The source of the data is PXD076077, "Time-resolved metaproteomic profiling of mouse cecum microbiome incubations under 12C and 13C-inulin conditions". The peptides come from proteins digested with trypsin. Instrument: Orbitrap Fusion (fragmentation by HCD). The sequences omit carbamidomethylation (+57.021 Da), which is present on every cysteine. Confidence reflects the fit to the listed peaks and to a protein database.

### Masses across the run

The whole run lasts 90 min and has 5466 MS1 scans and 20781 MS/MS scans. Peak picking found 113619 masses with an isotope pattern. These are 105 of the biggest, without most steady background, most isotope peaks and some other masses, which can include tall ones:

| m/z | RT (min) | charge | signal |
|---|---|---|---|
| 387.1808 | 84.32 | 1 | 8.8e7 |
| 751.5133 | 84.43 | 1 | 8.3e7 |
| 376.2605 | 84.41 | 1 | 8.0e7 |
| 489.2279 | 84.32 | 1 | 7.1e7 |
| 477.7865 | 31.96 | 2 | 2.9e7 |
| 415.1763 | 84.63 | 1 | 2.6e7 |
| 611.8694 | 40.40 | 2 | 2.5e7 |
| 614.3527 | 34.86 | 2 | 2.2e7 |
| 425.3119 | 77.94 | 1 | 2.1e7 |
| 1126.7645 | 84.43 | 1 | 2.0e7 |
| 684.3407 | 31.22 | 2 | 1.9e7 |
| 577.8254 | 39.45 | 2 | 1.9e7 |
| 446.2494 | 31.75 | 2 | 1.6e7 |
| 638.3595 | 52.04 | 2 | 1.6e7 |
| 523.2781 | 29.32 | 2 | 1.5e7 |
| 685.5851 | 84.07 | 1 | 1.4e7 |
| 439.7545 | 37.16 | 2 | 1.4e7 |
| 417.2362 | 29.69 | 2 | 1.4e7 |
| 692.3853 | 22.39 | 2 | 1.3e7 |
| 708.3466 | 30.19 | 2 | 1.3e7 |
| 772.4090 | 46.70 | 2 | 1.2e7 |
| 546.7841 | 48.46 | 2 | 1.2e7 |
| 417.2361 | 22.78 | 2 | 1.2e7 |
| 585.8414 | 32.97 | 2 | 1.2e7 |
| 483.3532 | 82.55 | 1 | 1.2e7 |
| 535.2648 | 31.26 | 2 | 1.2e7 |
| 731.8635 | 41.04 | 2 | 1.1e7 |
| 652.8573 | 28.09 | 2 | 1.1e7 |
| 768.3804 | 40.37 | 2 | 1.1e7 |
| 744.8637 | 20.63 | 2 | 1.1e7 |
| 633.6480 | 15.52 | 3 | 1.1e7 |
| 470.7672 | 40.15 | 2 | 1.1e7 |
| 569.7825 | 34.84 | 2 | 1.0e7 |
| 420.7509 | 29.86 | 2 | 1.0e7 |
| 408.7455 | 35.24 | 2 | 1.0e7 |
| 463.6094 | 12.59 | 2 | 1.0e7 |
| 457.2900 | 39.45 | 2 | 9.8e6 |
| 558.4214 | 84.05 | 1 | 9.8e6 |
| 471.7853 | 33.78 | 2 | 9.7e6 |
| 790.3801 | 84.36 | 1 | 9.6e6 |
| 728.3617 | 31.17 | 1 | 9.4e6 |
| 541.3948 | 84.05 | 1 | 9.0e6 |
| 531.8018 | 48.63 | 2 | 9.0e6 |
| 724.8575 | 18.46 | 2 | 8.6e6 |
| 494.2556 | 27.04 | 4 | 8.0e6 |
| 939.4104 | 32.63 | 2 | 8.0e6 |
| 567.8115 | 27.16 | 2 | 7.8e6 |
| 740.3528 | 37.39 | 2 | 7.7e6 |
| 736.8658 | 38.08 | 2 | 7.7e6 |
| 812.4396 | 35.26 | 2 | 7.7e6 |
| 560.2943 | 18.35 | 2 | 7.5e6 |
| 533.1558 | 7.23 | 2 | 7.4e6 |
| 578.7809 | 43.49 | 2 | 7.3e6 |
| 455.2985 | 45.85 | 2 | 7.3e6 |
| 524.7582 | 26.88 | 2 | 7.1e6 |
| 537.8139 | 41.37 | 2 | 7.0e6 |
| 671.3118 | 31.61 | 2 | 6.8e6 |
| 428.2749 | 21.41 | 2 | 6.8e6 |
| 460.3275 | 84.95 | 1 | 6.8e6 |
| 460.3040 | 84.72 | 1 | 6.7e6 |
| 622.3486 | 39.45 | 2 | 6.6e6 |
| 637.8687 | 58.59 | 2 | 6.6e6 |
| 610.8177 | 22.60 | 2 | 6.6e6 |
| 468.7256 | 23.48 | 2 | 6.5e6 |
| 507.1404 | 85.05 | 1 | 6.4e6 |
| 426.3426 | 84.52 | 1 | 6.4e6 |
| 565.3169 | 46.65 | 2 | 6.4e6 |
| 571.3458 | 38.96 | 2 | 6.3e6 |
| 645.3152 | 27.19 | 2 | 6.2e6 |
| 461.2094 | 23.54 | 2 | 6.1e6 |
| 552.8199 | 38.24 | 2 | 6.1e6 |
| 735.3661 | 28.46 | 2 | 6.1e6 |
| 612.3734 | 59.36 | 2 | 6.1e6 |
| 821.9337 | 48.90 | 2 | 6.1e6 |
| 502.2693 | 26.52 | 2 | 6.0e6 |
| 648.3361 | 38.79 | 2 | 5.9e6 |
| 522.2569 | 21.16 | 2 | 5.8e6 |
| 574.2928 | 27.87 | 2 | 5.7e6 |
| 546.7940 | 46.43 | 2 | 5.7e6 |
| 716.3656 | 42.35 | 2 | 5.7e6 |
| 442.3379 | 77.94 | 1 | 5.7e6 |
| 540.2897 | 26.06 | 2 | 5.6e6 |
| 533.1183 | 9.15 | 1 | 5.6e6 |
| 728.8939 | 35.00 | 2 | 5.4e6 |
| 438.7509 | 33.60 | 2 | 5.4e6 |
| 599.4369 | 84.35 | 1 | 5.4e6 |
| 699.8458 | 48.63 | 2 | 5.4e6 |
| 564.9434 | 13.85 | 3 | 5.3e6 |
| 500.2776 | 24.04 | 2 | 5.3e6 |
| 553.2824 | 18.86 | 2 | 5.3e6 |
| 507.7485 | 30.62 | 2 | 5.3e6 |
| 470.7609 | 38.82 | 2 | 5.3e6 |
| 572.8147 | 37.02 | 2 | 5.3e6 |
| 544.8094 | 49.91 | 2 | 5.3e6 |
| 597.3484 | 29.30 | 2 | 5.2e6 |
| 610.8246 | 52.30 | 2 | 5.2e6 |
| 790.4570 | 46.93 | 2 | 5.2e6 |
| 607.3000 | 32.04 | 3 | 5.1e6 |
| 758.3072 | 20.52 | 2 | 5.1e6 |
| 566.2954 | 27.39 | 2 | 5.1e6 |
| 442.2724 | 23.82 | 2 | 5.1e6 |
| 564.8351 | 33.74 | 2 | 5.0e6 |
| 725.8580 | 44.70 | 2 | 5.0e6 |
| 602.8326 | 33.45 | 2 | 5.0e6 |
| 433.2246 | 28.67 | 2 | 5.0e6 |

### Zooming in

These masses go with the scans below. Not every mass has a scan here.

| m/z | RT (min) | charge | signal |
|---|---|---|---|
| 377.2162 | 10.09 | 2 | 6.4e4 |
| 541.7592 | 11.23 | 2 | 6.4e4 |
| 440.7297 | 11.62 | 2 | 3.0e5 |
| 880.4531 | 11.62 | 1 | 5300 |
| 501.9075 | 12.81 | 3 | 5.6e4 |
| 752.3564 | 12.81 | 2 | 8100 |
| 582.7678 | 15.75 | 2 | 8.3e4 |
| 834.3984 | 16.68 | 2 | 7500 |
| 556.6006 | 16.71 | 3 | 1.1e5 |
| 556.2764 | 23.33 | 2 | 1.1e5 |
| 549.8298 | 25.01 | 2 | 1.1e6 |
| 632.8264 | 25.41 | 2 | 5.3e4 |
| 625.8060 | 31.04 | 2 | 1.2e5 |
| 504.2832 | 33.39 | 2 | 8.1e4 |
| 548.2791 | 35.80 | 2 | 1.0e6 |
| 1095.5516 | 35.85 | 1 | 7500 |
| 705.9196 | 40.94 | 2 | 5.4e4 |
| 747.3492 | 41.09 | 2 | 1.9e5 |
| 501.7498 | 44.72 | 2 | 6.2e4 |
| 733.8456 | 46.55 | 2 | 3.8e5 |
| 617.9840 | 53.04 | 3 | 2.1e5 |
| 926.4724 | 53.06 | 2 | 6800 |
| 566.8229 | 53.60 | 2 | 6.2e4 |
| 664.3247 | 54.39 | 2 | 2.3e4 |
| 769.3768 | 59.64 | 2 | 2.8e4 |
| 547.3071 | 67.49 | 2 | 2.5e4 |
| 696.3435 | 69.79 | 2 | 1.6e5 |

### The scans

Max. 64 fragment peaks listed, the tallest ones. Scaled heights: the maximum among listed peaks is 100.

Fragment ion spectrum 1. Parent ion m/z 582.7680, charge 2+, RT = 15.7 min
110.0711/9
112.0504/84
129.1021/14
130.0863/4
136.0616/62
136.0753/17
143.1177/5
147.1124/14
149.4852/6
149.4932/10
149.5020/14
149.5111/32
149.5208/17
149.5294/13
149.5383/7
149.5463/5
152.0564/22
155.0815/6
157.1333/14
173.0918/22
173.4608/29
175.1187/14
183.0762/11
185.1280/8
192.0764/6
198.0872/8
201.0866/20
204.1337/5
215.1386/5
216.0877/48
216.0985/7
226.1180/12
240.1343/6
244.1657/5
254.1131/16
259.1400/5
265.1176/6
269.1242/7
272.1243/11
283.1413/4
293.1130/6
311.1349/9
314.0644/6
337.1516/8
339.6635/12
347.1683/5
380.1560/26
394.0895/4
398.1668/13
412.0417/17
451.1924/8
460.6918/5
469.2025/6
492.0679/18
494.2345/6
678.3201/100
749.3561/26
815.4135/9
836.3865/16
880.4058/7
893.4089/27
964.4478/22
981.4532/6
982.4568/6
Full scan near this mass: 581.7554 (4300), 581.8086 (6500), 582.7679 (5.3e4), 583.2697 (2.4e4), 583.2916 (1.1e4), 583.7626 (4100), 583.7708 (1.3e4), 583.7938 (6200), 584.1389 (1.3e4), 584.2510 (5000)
Peak assignments: a2+ at 173.0918, y1+ at 175.1187, b2-H2O+ at 183.0762, internal AGS-H2O at 198.0872, b2+ at 201.0866, internal AGS at 216.0985, b3-H2O+ at 254.1131, b3+ at 272.1243, b4-H2O+ at 311.1349, y6++ at 339.6635, y3+ at 347.1683, b5-H2O+ at 398.1668, b6-H2O+ at 469.2025, y4+ at 494.2345, y6+ at 678.3201, y7+ at 749.3561, y8+ at 836.3865, y9+ at 893.4089, y10+ at 964.4478
Shortlist:
1. EAAGSAPSFGDR (very strong, 99%)

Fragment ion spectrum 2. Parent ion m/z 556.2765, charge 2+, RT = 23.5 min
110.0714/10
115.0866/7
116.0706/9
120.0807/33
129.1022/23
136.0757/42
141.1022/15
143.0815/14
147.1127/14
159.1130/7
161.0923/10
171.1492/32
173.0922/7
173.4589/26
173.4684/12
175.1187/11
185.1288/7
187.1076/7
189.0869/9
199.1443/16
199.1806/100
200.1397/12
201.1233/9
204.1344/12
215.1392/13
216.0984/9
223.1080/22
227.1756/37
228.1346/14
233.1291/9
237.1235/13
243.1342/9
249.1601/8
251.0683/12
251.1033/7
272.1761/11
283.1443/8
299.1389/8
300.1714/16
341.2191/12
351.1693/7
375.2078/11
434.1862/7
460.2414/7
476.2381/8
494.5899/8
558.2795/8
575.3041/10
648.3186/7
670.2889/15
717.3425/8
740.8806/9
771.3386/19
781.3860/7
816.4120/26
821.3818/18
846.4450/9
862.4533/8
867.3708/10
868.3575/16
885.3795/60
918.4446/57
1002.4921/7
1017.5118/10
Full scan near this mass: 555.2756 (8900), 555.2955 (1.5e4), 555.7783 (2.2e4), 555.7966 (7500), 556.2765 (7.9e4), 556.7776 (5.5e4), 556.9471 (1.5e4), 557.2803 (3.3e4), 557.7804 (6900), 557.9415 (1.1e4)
Peak assignments: F immonium at 120.0807, y1-H2O+ at 129.1022, y1+ at 147.1127, y2-NH3+ at 187.1076, a2+ at 199.1806, y2+ at 204.1344, b2+ at 227.1756, b3+ at 341.2191, y3+ at 351.1693, y8-H2O++ at 434.1862, y6+ at 670.2889, y7+ at 771.3386, y8-CH4SO+ at 821.3818, y8-H2O+ at 867.3708, y8-NH3+ at 868.3575, y8+ at 885.3795
Shortlist:
1. IINTGDFM[Oxidation]GK (very strong, 99%)

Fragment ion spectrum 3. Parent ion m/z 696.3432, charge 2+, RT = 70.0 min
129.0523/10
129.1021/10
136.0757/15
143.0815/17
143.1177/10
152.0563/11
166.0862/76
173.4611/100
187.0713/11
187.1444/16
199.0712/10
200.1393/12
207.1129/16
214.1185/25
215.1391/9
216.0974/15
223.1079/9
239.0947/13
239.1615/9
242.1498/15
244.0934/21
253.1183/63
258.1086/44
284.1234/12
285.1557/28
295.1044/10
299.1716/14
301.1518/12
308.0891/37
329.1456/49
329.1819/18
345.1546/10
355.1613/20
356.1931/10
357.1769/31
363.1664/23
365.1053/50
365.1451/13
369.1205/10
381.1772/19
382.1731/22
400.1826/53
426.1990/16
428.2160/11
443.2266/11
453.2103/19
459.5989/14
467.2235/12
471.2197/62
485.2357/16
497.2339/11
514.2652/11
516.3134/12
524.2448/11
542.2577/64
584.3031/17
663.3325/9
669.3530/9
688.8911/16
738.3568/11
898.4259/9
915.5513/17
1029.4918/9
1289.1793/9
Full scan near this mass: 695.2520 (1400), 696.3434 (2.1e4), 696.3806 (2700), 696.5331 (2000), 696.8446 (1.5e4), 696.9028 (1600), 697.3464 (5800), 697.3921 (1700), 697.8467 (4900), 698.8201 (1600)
Peak assignments: b2+ at 143.0815, y1+ at 166.0862, internal AAA at 214.1185, internal AIG at 242.1498, internal GEG at 244.0934, y2+ at 253.1183, b3+ at 258.1086, internal AAAA at 285.1557, internal GLQ at 299.1716, a4+ at 301.1518, b4+ at 329.1456, internal LQS at 329.1819, internal IGEG at 357.1769, y3-H2O+ at 363.1664, y3+ at 381.1772, b5-H2O+ at 382.1731, b5+ at 400.1826, internal EGLQ at 428.2160, a6+ at 443.2266, b6-H2O+ at 453.2103, b6+ at 471.2197, a7+ at 514.2652, b7-H2O+ at 524.2448, b7+ at 542.2577, b11+ at 898.4259
Shortlist:
1. AADAAAAIGEGLQSF (very strong, 99%)

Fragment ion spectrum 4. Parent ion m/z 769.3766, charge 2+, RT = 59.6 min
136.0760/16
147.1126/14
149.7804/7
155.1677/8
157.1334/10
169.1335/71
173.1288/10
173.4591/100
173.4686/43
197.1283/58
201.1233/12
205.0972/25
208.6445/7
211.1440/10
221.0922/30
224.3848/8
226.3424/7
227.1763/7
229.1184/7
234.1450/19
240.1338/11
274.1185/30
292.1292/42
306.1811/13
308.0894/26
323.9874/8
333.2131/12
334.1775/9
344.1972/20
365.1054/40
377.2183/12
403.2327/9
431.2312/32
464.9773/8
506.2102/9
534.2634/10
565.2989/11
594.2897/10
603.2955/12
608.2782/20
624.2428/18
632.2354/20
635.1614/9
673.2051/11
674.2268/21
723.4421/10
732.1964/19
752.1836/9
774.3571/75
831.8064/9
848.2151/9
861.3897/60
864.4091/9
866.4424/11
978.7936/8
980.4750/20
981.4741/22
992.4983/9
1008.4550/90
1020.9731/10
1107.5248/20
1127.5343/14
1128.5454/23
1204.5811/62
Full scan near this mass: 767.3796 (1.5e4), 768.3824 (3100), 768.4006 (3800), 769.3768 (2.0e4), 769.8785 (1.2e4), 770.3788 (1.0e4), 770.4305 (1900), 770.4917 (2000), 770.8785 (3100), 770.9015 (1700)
Peak assignments: Y immonium at 136.0760, b2+ at 221.0922, a3+ at 306.1811, b3+ at 334.1775, internal PVF at 344.1972, a4+ at 403.2327, b4+ at 431.2312, y11-NH3++ at 594.2897, y7+ at 774.3571, y8+ at 861.3897, b9+ at 992.4983, y9+ at 1008.4550, b10+ at 1107.5248, y11+ at 1204.5811
Shortlist:
1. YGLPVFSPMDAQGR (very strong, 99%)

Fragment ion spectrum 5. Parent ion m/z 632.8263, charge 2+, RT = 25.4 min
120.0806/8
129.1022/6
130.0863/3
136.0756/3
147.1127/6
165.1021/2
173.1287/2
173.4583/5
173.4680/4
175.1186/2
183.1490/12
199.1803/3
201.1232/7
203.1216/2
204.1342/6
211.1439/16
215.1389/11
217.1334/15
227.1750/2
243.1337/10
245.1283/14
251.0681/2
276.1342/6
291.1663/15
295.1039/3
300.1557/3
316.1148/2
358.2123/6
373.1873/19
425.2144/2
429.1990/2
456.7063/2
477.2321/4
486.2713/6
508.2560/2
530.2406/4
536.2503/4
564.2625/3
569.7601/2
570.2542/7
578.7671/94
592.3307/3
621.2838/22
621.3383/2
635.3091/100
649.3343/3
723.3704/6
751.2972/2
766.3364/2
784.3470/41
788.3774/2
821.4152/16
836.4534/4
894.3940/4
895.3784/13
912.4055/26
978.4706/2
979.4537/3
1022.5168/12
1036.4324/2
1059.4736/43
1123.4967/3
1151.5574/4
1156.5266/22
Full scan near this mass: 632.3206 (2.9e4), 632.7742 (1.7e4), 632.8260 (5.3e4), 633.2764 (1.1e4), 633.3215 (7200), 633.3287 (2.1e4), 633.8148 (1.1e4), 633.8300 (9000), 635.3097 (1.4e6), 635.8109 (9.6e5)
Peak assignments: y1-H2O+ at 129.1022, y1-NH3+ at 130.0863, y1+ at 147.1127, a2+ at 215.1389, b2+ at 243.1337, b3+ at 300.1557, b4+ at 429.1990, y6+ at 592.3307, y7+ at 723.3704, y8+ at 836.4534, y10+ at 1022.5168, y11+ at 1151.5574
Shortlist:
1. IEGEIMSTGTVK (strong, 90%)

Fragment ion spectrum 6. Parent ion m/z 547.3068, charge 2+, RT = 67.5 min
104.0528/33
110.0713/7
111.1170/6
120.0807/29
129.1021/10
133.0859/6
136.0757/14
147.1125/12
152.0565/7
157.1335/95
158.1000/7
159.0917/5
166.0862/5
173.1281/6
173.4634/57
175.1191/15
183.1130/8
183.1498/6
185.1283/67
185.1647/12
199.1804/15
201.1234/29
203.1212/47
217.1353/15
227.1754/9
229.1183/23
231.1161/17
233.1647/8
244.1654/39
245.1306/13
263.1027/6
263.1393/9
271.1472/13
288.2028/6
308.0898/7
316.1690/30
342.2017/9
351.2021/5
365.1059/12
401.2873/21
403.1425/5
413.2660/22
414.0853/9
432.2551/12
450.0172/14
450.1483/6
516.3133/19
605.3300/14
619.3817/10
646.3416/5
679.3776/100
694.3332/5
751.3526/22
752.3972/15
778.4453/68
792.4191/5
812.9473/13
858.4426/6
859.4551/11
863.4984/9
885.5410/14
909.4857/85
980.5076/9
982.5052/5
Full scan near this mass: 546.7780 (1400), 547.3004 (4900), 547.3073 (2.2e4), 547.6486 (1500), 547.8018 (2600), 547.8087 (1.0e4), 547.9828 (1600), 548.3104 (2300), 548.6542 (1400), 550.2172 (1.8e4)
Peak assignments: M immonium at 104.0528, Y immonium at 136.0757, a2+ at 157.1335, y1+ at 175.1191, b2+ at 185.1283, internal LL-CO at 199.1804, internal DL-CO at 201.1234, internal MV-CO at 203.1212, internal LM-CO at 217.1353, internal LL at 227.1754, internal DL at 229.1183, internal MV at 231.1161, internal LM at 245.1306, internal VY at 263.1393, y2+ at 288.2028, b3+ at 316.1690, internal DLL at 342.2017, y3+ at 401.2873, y4+ at 516.3133, y5+ at 679.3776, y6+ at 778.4453, y7+ at 909.4857
Shortlist:
1. ALMVYDLLR (very strong, 99%)

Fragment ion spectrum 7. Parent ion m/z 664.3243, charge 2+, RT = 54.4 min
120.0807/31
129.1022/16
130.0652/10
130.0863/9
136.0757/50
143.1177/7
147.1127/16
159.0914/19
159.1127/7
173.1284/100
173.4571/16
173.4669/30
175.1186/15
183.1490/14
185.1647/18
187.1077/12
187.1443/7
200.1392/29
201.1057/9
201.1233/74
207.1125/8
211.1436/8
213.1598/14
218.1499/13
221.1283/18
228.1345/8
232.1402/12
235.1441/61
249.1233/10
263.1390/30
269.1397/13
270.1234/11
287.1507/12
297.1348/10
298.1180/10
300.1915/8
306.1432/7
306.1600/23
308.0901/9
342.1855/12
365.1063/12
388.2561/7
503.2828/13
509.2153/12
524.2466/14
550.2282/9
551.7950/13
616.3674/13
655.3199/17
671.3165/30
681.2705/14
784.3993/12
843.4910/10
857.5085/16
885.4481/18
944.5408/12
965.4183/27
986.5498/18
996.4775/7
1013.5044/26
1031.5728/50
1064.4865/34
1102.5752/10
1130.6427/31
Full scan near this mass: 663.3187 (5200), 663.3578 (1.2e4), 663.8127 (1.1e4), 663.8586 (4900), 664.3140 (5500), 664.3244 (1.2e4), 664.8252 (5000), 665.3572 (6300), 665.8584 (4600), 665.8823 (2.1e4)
Peak assignments: F immonium at 120.0807, Y immonium at 136.0757, W immonium at 159.0914, y1+ at 175.1186, y2+ at 232.1402, a2+ at 287.1507, b2-H2O+ at 297.1348, b2-NH3+ at 298.1180, y4+ at 524.2466, precursor-H2O++ at 655.3199, y5+ at 671.3165, y6+ at 784.3993, y7+ at 885.4481, y8-NH3+ at 996.4775, y8+ at 1013.5044
Shortlist:
1. QWQTLFYEGR (very strong, 99%)

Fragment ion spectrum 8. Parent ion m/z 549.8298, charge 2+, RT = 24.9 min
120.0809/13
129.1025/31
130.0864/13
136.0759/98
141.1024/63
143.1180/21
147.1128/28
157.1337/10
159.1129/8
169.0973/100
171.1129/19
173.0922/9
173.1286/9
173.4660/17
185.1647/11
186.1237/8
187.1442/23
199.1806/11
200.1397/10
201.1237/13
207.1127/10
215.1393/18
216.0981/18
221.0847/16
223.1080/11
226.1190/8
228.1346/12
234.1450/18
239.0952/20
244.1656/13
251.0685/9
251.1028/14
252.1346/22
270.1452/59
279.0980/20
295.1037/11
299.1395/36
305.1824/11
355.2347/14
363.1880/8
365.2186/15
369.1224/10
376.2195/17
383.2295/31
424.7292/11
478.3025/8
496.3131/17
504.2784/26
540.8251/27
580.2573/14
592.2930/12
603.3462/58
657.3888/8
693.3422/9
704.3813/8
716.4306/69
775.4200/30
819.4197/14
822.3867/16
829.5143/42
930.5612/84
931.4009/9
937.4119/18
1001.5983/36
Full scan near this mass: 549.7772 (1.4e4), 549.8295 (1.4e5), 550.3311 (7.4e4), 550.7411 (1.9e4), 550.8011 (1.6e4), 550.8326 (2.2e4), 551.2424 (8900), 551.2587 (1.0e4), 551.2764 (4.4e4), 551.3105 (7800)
Peak assignments: y1-H2O+ at 129.1025, y1-NH3+ at 130.0864, a2+ at 141.1024, y1+ at 147.1128, b2+ at 169.0973, internal AT at 173.0922, internal TL-CO at 187.1442, internal VQ-CO at 200.1397, internal TL at 215.1393, internal VQ at 228.1346, y2+ at 234.1450, b3-H2O+ at 252.1346, b3+ at 270.1452, y3+ at 305.1824, a4+ at 355.2347, b4-H2O+ at 365.2186, y4+ at 376.2195, b4+ at 383.2295, b5-H2O+ at 478.3025, b5+ at 496.3131, y5+ at 504.2784, precursor-H2O++ at 540.8251, y6+ at 603.3462, y7+ at 716.4306, y8+ at 829.5143, y9+ at 930.5612, y10+ at 1001.5983
Shortlist:
1. PATLLVQAASK (strong, 85%)
2. PATILVQAASK (very weak, 10%)
I/L variants: identical fragment masses.

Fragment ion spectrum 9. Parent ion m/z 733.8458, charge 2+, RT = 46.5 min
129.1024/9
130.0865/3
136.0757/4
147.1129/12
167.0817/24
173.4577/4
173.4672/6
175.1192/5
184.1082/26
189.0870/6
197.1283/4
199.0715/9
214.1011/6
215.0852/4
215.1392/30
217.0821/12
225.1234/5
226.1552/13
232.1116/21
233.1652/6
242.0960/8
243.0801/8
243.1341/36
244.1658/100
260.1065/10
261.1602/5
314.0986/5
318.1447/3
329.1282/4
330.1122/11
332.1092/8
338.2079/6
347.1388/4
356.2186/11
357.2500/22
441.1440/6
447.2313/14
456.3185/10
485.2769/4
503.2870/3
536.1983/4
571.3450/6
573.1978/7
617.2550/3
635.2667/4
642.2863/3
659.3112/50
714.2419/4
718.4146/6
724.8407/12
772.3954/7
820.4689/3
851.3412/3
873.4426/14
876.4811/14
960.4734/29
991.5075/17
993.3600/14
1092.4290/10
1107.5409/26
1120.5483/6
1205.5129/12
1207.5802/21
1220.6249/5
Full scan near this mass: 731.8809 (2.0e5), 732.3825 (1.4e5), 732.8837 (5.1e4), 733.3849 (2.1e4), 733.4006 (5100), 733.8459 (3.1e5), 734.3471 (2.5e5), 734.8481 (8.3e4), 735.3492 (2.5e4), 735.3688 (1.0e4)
Peak assignments: y1-H2O+ at 129.1024, y1-NH3+ at 130.0865, y1+ at 147.1129, internal SE-CO at 189.0870, internal SE-H2O at 199.0715, internal SE at 217.0821, y2-H2O+ at 226.1552, a2+ at 232.1116, b2-H2O+ at 242.0960, b2-NH3+ at 243.0801, y2+ at 244.1658, b2+ at 260.1065, internal SED-H2O at 314.0986, b3-H2O+ at 329.1282, b3-NH3+ at 330.1122, internal SED at 332.1092, b3+ at 347.1388, y3+ at 357.2500, y4+ at 456.3185, y5+ at 571.3450, b5-H2O+ at 573.1978, y6+ at 718.4146, precursor-H2O++ at 724.8407, y8+ at 876.4811, y9+ at 991.5075, b9-H2O+ at 993.3600, b10-H2O+ at 1092.4290, y10+ at 1120.5483, b11-H2O+ at 1205.5129, y11+ at 1207.5802
Shortlist:
1. QMSEDGTFDVLPK (very strong, 99%)

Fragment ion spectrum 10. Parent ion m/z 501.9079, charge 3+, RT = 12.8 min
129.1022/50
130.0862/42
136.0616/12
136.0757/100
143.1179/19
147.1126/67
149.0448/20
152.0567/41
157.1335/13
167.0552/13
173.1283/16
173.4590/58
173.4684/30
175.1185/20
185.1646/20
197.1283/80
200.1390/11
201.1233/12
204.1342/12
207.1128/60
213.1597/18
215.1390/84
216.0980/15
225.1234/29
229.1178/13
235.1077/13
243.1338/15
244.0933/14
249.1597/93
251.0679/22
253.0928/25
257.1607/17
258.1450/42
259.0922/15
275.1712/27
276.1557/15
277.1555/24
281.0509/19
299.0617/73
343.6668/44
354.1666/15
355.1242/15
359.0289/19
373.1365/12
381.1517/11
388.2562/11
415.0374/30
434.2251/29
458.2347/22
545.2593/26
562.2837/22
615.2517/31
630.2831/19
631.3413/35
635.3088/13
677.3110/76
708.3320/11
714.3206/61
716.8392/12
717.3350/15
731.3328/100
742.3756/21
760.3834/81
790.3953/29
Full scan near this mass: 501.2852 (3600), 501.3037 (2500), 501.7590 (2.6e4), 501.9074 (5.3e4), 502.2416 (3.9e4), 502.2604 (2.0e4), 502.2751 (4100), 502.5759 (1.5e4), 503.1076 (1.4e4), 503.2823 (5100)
Peak assignments: y1-H2O+ at 129.1022, y1-NH3+ at 130.0862, Y immonium at 136.0757, y1+ at 147.1126, a2+ at 207.1128, b2+ at 235.1077, y2-H2O+ at 258.1450, y2+ at 276.1557, internal DHQ at 381.1517, y4+ at 434.2251, y5-NH3+ at 545.2593, y5+ at 562.2837, b5+ at 615.2517, y11++ at 635.3088, y6+ at 677.3110, y12-NH3++ at 708.3320, b6+ at 714.3206, y12++ at 716.8392, y12++ M+1 at 717.3350, y7+ at 790.3953
Shortlist:
1. AYDHQVIDQSAEK (very strong, 99%)

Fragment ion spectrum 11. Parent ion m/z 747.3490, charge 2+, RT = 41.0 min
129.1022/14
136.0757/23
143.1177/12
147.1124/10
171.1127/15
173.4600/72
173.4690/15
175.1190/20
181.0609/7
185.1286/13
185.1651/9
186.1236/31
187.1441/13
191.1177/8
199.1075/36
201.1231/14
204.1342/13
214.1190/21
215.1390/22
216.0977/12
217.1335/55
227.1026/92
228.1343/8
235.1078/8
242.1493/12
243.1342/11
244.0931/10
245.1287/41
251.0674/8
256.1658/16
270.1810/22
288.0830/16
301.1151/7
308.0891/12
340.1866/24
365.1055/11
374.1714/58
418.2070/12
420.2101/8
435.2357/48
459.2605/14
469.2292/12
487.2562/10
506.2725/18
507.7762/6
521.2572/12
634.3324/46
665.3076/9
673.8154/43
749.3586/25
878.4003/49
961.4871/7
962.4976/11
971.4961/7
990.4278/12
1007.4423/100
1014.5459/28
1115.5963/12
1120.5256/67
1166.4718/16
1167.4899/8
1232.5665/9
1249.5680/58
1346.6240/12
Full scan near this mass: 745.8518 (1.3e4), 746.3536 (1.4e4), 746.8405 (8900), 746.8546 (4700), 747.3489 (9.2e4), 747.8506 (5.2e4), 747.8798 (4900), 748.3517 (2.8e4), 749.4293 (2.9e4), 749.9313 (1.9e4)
Peak assignments: y1-H2O+ at 129.1022, y1+ at 147.1124, y2-H2O+ at 186.1236, y2+ at 204.1342, b3+ at 288.0830, y4+ at 420.2101, y5+ at 521.2572
Shortlist:
1. DGDELN[Deamidated]NVLTTDGK with an M+2 precursor (weak, 40%)
2. DGDELNN[Deamidated]VLTTDGK with an M+2 precursor (weak, 40%)

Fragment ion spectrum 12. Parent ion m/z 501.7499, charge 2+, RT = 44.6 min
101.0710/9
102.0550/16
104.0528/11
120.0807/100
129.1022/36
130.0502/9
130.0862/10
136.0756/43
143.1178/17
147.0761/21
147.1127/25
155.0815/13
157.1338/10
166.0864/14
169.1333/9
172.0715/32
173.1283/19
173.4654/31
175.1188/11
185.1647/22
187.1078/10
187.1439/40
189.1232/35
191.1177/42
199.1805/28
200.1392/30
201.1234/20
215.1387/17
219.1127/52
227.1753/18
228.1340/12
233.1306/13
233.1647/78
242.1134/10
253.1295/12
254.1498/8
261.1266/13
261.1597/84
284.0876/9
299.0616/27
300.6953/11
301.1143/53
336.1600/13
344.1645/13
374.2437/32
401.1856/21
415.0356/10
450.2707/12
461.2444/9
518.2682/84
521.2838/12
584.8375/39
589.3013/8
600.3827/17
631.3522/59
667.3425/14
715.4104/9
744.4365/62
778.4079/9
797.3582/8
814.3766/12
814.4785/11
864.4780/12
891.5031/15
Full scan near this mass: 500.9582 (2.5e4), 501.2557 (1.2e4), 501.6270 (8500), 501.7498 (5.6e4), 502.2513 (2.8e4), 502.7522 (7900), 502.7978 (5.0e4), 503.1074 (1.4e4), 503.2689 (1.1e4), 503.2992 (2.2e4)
Peak assignments: E immonium at 102.0550, M immonium at 104.0528, b2+ at 172.0715, y2+ at 189.1232, b3-NH3+ at 284.0876, b3+ at 301.1143, y3+ at 336.1600, y6+ at 589.3013, b7+ at 667.3425, b8+ at 814.3766
Shortlist:
1. NGEIGPVM[Oxidation]IG (weak, 50%)
2. NGEIGPVM[Oxidation]LG (very weak, 25%)
I/L variants: identical fragment masses.

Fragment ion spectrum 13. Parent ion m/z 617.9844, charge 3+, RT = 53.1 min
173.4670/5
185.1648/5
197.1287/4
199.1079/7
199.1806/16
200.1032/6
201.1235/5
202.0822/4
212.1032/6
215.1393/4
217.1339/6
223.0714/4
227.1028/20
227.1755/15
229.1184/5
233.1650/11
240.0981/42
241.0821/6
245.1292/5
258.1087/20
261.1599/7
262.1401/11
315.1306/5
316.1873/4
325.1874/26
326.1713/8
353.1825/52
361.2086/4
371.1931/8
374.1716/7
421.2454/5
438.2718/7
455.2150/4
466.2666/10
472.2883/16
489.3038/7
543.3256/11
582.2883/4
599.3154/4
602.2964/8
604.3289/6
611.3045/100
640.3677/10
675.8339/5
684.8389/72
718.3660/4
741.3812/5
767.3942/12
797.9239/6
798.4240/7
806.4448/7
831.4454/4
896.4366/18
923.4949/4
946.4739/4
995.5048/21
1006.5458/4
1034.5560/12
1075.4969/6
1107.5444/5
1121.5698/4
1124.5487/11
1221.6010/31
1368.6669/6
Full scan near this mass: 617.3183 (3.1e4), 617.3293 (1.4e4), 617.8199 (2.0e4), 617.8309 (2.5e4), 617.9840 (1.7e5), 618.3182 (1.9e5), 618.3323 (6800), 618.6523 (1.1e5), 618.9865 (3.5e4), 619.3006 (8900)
Peak assignments: b5++ at 316.1873, b10-H2O++ at 602.2964, b10++ at 611.3045, y11-H2O++ at 675.8339, y11++ at 684.8389, y12++ at 741.3812, b7+ at 831.4454, b8+ at 946.4739, b10+ at 1221.6010, y11+ at 1368.6669
Shortlist:
1. RDVLFAEDQFNALWK (strong, 90%)

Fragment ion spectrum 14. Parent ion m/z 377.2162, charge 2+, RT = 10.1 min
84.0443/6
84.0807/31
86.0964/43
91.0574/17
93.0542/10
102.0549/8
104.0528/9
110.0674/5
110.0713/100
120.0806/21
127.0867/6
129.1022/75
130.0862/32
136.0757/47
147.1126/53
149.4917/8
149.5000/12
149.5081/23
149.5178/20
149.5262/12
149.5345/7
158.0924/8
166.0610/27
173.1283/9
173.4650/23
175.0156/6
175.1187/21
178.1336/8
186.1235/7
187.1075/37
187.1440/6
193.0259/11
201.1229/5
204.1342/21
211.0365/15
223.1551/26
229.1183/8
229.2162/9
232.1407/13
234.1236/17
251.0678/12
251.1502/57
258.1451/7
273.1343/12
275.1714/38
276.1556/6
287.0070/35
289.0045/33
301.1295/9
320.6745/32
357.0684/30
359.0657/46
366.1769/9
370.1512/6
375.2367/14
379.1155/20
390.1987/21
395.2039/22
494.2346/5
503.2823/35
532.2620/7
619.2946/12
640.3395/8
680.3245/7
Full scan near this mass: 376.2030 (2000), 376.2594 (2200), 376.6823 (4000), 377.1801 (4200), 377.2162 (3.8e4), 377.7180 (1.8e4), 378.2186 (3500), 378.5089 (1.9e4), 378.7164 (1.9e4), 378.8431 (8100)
Peak assignments: K-NH3 immonium at 84.0807, L/I immonium at 86.0964, H immonium at 110.0713, y1-H2O+ at 129.1022, y1-NH3+ at 130.0862, y1+ at 147.1126, y2-H2O+ at 186.1235, y2-NH3+ at 187.1075, y2+ at 204.1342, a2+ at 223.1551, b2+ at 251.1502, y3-NH3+ at 258.1451, y3+ at 275.1714, y6++ at 320.6745, internal HID at 366.1769, y4+ at 390.1987, y5+ at 503.2823, y6+ at 640.3395
Shortlist:
1. LHIDAGK (weak, 60%)
2. IHIGEGK (weak, 40%)
Different peptides fit this precursor.

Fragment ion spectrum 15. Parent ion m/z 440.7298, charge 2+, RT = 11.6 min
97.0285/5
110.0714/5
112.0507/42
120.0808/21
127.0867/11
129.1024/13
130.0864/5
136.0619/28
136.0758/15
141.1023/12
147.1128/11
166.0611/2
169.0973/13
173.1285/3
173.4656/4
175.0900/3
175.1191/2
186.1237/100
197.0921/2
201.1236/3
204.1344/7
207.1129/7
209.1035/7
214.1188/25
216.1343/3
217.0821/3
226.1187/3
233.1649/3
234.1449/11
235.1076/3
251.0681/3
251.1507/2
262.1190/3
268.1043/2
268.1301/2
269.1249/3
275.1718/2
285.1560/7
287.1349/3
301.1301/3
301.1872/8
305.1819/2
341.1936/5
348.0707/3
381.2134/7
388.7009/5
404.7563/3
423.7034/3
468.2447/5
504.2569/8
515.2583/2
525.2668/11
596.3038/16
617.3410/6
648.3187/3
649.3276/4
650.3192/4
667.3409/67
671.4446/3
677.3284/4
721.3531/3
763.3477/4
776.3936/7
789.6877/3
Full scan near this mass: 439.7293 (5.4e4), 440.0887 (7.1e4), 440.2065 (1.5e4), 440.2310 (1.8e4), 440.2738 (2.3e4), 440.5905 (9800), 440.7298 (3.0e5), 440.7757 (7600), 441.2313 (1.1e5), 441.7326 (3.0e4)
Peak assignments: F immonium at 120.0808, y1-H2O+ at 129.1024, y1-NH3+ at 130.0864, y1+ at 147.1128, a2+ at 186.1237, b2-NH3+ at 197.0921, internal SF-CO at 207.1129, b2+ at 214.1188, y2-H2O+ at 216.1343, y2+ at 234.1449, internal SF at 235.1076, b3-NH3+ at 268.1301, b3+ at 285.1560, internal AAGS at 287.1349, y3+ at 381.2134, y4+ at 468.2447, y5+ at 525.2668, y6+ at 596.3038, y7-H2O+ at 649.3276, y7-NH3+ at 650.3192, y7+ at 667.3409
Shortlist:
1. NVAAGSFSK (very strong, 99%)

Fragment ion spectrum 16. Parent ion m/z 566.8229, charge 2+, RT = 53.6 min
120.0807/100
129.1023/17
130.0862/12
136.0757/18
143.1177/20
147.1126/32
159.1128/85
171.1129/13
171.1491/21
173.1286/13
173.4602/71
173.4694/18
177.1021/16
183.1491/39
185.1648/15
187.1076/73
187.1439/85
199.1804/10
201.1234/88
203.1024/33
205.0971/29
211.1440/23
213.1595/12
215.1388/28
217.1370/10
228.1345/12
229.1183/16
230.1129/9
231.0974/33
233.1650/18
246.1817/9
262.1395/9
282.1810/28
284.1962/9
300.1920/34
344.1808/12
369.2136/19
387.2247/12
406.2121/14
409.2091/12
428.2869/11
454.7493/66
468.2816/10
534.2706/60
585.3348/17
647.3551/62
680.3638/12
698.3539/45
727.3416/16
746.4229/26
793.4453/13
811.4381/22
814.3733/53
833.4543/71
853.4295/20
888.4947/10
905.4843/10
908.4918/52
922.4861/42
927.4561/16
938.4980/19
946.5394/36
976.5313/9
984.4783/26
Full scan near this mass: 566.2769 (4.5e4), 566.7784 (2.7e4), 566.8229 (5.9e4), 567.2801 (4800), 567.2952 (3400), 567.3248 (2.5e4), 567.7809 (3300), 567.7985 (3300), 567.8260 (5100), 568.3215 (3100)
Peak assignments: y1-H2O+ at 129.1023, y1-NH3+ at 130.0862, y1+ at 147.1126, a2+ at 159.1128, b2+ at 187.1076, y2+ at 246.1817, b3-H2O+ at 282.1810, b3+ at 300.1920, b4-H2O+ at 369.2136, b4+ at 387.2247, y3+ at 406.2121, b5-H2O+ at 468.2816, y5+ at 534.2706, y6+ at 647.3551, y7+ at 746.4229, y8+ at 833.4543, y9+ at 946.5394
Shortlist:
1. SVLSVLGACVK (very strong, 99%)
Likely also present: FGISNGFFDK, charge 2, m/z 566.28; its peaks: b2+ at 205.0971, y2+ at 262.1395, y3+ at 409.2091, y6+ at 727.3416, y7+ at 814.3733, y8+ at 927.4561, y9+ at 984.4783

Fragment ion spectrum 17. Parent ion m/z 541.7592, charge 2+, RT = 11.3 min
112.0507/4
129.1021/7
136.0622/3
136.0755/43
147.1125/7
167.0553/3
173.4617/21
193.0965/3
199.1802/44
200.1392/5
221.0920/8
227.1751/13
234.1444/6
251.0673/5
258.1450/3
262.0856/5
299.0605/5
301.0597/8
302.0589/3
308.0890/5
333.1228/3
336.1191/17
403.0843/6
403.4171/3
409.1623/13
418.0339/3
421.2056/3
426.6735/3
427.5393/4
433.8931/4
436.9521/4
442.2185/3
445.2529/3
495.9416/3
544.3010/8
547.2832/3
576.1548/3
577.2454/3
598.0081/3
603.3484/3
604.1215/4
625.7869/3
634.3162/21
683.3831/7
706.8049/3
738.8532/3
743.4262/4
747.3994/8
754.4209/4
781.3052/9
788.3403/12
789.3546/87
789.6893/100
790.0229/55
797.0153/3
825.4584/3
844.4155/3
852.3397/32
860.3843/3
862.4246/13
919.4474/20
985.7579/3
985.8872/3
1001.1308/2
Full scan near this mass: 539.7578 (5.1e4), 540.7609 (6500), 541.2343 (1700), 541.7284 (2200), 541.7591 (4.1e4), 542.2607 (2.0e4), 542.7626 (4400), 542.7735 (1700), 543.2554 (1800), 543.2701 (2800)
Peak assignments: y1-H2O+ at 129.1021, Y immonium at 136.0755, y1+ at 147.1125, a2+ at 193.0965, b2+ at 221.0920, y2+ at 234.1444, b3+ at 336.1191, y5+ at 547.2832, y6+ at 634.3162, y7+ at 747.3994, y8-H2O+ at 844.4155, y8+ at 862.4246, y9+ at 919.4474
Shortlist:
1. YGDLSNQASK (very strong, 99%)

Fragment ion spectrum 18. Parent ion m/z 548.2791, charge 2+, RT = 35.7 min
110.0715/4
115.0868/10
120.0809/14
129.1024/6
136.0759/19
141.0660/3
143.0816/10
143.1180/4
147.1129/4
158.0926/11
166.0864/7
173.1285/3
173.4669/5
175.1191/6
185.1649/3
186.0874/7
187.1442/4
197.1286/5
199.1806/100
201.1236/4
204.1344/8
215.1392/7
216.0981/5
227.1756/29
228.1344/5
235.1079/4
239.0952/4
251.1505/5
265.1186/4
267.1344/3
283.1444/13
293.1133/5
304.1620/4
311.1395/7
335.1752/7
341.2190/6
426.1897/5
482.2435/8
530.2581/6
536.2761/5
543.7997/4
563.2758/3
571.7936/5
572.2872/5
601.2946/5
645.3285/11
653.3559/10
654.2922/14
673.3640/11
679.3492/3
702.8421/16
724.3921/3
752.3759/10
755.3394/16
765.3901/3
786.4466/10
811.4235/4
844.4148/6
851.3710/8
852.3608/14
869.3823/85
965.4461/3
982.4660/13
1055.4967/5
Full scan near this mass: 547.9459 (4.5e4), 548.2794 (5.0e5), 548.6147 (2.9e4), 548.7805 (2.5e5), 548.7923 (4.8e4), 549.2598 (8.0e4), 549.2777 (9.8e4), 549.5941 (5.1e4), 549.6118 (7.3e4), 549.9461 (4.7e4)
Against scan 2, the neutral mass is about 15.99 Da lighter. Shared peaks include that scan's b2+, b3+, y1+ and y2+. Moved by the same mass: that scan's y3+ to 335.1752, y6+ to 654.2922, y7+ to 755.3394, y8+ to 869.3823.
Peak assignments: F immonium at 120.0809, y1-H2O+ at 129.1024, y1+ at 147.1129, a2+ at 199.1806, y2+ at 204.1344, internal NT at 216.0981, b2+ at 227.1756, internal IN at 228.1344, y3+ at 335.1752, b3+ at 341.2190, y8-H2O++ at 426.1897, y4+ at 482.2435, y6+ at 654.2922, y7+ at 755.3394, y8-H2O+ at 851.3710, y8-NH3+ at 852.3608, y8+ at 869.3823, y9-NH3+ at 965.4461, y9+ at 982.4660
Shortlist:
1. IINTGDFMGK (very strong, 99%)

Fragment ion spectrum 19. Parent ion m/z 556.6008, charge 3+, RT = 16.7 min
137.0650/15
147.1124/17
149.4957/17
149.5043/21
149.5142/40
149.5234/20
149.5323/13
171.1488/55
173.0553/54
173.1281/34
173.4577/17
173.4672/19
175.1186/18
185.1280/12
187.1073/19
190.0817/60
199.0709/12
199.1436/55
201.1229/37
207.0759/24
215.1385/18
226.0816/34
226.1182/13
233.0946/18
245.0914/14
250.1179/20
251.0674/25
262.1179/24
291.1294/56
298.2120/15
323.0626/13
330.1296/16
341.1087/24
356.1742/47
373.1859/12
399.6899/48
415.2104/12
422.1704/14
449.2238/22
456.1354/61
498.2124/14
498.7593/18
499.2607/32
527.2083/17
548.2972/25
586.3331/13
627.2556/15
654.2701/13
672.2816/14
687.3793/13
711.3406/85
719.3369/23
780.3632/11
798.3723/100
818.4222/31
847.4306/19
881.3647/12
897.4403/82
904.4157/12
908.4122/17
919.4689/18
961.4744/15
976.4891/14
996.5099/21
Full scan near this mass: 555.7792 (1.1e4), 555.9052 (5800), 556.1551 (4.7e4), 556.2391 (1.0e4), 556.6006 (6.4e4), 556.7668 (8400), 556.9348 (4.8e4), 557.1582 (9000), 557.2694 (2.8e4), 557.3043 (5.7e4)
Peak assignments: y1+ at 147.1124, internal VV-CO at 171.1488, internal VS at 187.1073, internal VV at 199.1436, y2-NH3+ at 201.1229, b2-H2O+ at 226.0816, internal VVV at 298.2120, internal DDV at 330.1296, b3-H2O+ at 341.1087, y7++ at 356.1742, y8++ at 399.6899, y9++ at 449.2238, b4-H2O+ at 456.1354, y10++ at 498.7593, y5+ at 499.2607, y11++ at 548.2972, b6-H2O+ at 654.2701, b6+ at 672.2816, y7+ at 711.3406, y8-H2O+ at 780.3632, y8+ at 798.3723, y9+ at 897.4403, y10+ at 996.5099
Shortlist:
1. ENDDVVVVSPDHSGAK (strong, 90%)

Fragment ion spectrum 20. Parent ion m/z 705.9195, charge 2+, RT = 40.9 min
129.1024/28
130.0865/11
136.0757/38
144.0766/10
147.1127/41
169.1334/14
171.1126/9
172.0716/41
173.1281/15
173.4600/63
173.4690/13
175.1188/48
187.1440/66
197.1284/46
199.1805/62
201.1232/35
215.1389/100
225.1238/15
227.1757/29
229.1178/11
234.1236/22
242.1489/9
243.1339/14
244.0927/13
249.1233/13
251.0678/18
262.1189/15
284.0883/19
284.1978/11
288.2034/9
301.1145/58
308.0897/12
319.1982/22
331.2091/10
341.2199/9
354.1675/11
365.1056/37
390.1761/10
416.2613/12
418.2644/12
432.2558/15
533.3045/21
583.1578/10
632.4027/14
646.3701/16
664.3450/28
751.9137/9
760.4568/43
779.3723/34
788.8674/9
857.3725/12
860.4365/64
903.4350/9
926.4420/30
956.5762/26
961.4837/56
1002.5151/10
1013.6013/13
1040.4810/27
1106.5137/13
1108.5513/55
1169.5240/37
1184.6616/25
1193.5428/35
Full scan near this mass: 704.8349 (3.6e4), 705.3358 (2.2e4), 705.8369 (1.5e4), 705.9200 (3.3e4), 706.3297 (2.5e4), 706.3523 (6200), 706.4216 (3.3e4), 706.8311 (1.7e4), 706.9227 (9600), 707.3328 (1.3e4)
Peak assignments: y1-H2O+ at 129.1024, y1-NH3+ at 130.0865, y1+ at 147.1127, a2+ at 199.1805, y2-NH3+ at 201.1232, b2+ at 227.1757, b3+ at 284.1978, y3+ at 319.1982, y4+ at 418.2644, y6+ at 632.4027, y8+ at 760.4568, y10+ at 956.5762, y11+ at 1013.6013, y13+ at 1184.6616
Shortlist:
1. LLGNGPVGATIVTAK (very strong, 99%)

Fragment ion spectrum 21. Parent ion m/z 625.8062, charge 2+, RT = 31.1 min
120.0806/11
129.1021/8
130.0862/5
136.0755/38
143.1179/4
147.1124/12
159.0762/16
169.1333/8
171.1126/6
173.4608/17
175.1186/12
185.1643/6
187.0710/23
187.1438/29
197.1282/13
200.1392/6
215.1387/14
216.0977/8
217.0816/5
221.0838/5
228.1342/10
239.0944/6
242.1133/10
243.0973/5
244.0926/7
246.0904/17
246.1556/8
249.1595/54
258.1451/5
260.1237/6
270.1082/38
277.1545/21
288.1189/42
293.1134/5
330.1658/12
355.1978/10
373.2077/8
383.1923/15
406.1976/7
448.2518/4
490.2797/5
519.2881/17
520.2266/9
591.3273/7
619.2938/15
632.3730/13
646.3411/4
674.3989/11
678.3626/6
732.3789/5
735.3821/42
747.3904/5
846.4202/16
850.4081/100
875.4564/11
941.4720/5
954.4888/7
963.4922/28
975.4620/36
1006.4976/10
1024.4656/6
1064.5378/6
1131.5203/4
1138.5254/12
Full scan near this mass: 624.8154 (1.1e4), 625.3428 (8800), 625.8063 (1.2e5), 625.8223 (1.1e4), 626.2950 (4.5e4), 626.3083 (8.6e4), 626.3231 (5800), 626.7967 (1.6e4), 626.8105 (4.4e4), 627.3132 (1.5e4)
Peak assignments: a2+ at 159.0762, y1+ at 175.1186, b2+ at 187.0710, y2+ at 246.1556, a3+ at 260.1237, b3-H2O+ at 270.1082, b3+ at 288.1189, internal TID at 330.1658, b4-H2O+ at 383.1923, y4+ at 490.2797, y5+ at 591.3273, y6+ at 678.3626, y7+ at 735.3821, y8+ at 850.4081, y9+ at 963.4922, y10+ at 1064.5378
Shortlist:
1. DATIDGSTMIAR (very strong, 99%)
Likely also present: LYENIVDEEK, charge 2, m/z 626.31; its peaks: y1+ at 147.1124, b2+ at 277.1545, b3+ at 406.1976, y4+ at 520.2266, y5+ at 619.2938, y6+ at 732.3789, y7+ at 846.4202, y8+ at 975.4620, y9+ at 1138.5254

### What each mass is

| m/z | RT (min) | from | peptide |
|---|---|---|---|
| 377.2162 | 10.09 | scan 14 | LHIDAGK (uncertain) |
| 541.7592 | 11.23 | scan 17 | YGDLSNQASK |
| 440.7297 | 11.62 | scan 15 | NVAAGSFSK |
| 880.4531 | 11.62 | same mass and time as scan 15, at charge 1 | NVAAGSFSK |
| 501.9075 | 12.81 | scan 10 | AYDHQVIDQSAEK |
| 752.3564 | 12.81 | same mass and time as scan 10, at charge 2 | AYDHQVIDQSAEK |
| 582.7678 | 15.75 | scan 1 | EAAGSAPSFGDR |
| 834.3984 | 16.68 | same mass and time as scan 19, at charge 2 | ENDDVVVVSPDHSGAK |
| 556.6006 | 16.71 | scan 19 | ENDDVVVVSPDHSGAK |
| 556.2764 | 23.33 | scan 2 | IINTGDFM[Oxidation]GK |
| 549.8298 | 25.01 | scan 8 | PATLLVQAASK |
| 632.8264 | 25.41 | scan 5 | IEGEIMSTGTVK |
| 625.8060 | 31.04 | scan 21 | DATIDGSTMIAR |
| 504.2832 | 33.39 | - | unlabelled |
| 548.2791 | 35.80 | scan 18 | IINTGDFMGK |
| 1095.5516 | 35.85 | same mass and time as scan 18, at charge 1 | IINTGDFMGK |
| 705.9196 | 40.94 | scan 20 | LLGNGPVGATIVTAK |
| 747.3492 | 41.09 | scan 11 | DGDELN[Deamidated]NVLTTDGK with an M+2 precursor (only a guess) |
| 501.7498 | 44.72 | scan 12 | NGEIGPVM[Oxidation]IG (uncertain) |
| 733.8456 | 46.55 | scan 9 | QMSEDGTFDVLPK |
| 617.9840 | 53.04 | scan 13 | RDVLFAEDQFNALWK |
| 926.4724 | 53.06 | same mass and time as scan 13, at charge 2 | RDVLFAEDQFNALWK |
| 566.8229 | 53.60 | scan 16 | SVLSVLGACVK |
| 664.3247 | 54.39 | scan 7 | QWQTLFYEGR |
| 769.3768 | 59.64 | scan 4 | YGLPVFSPMDAQGR |
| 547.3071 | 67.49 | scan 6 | ALMVYDLLR |
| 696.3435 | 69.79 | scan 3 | AADAAAAIGEGLQSF |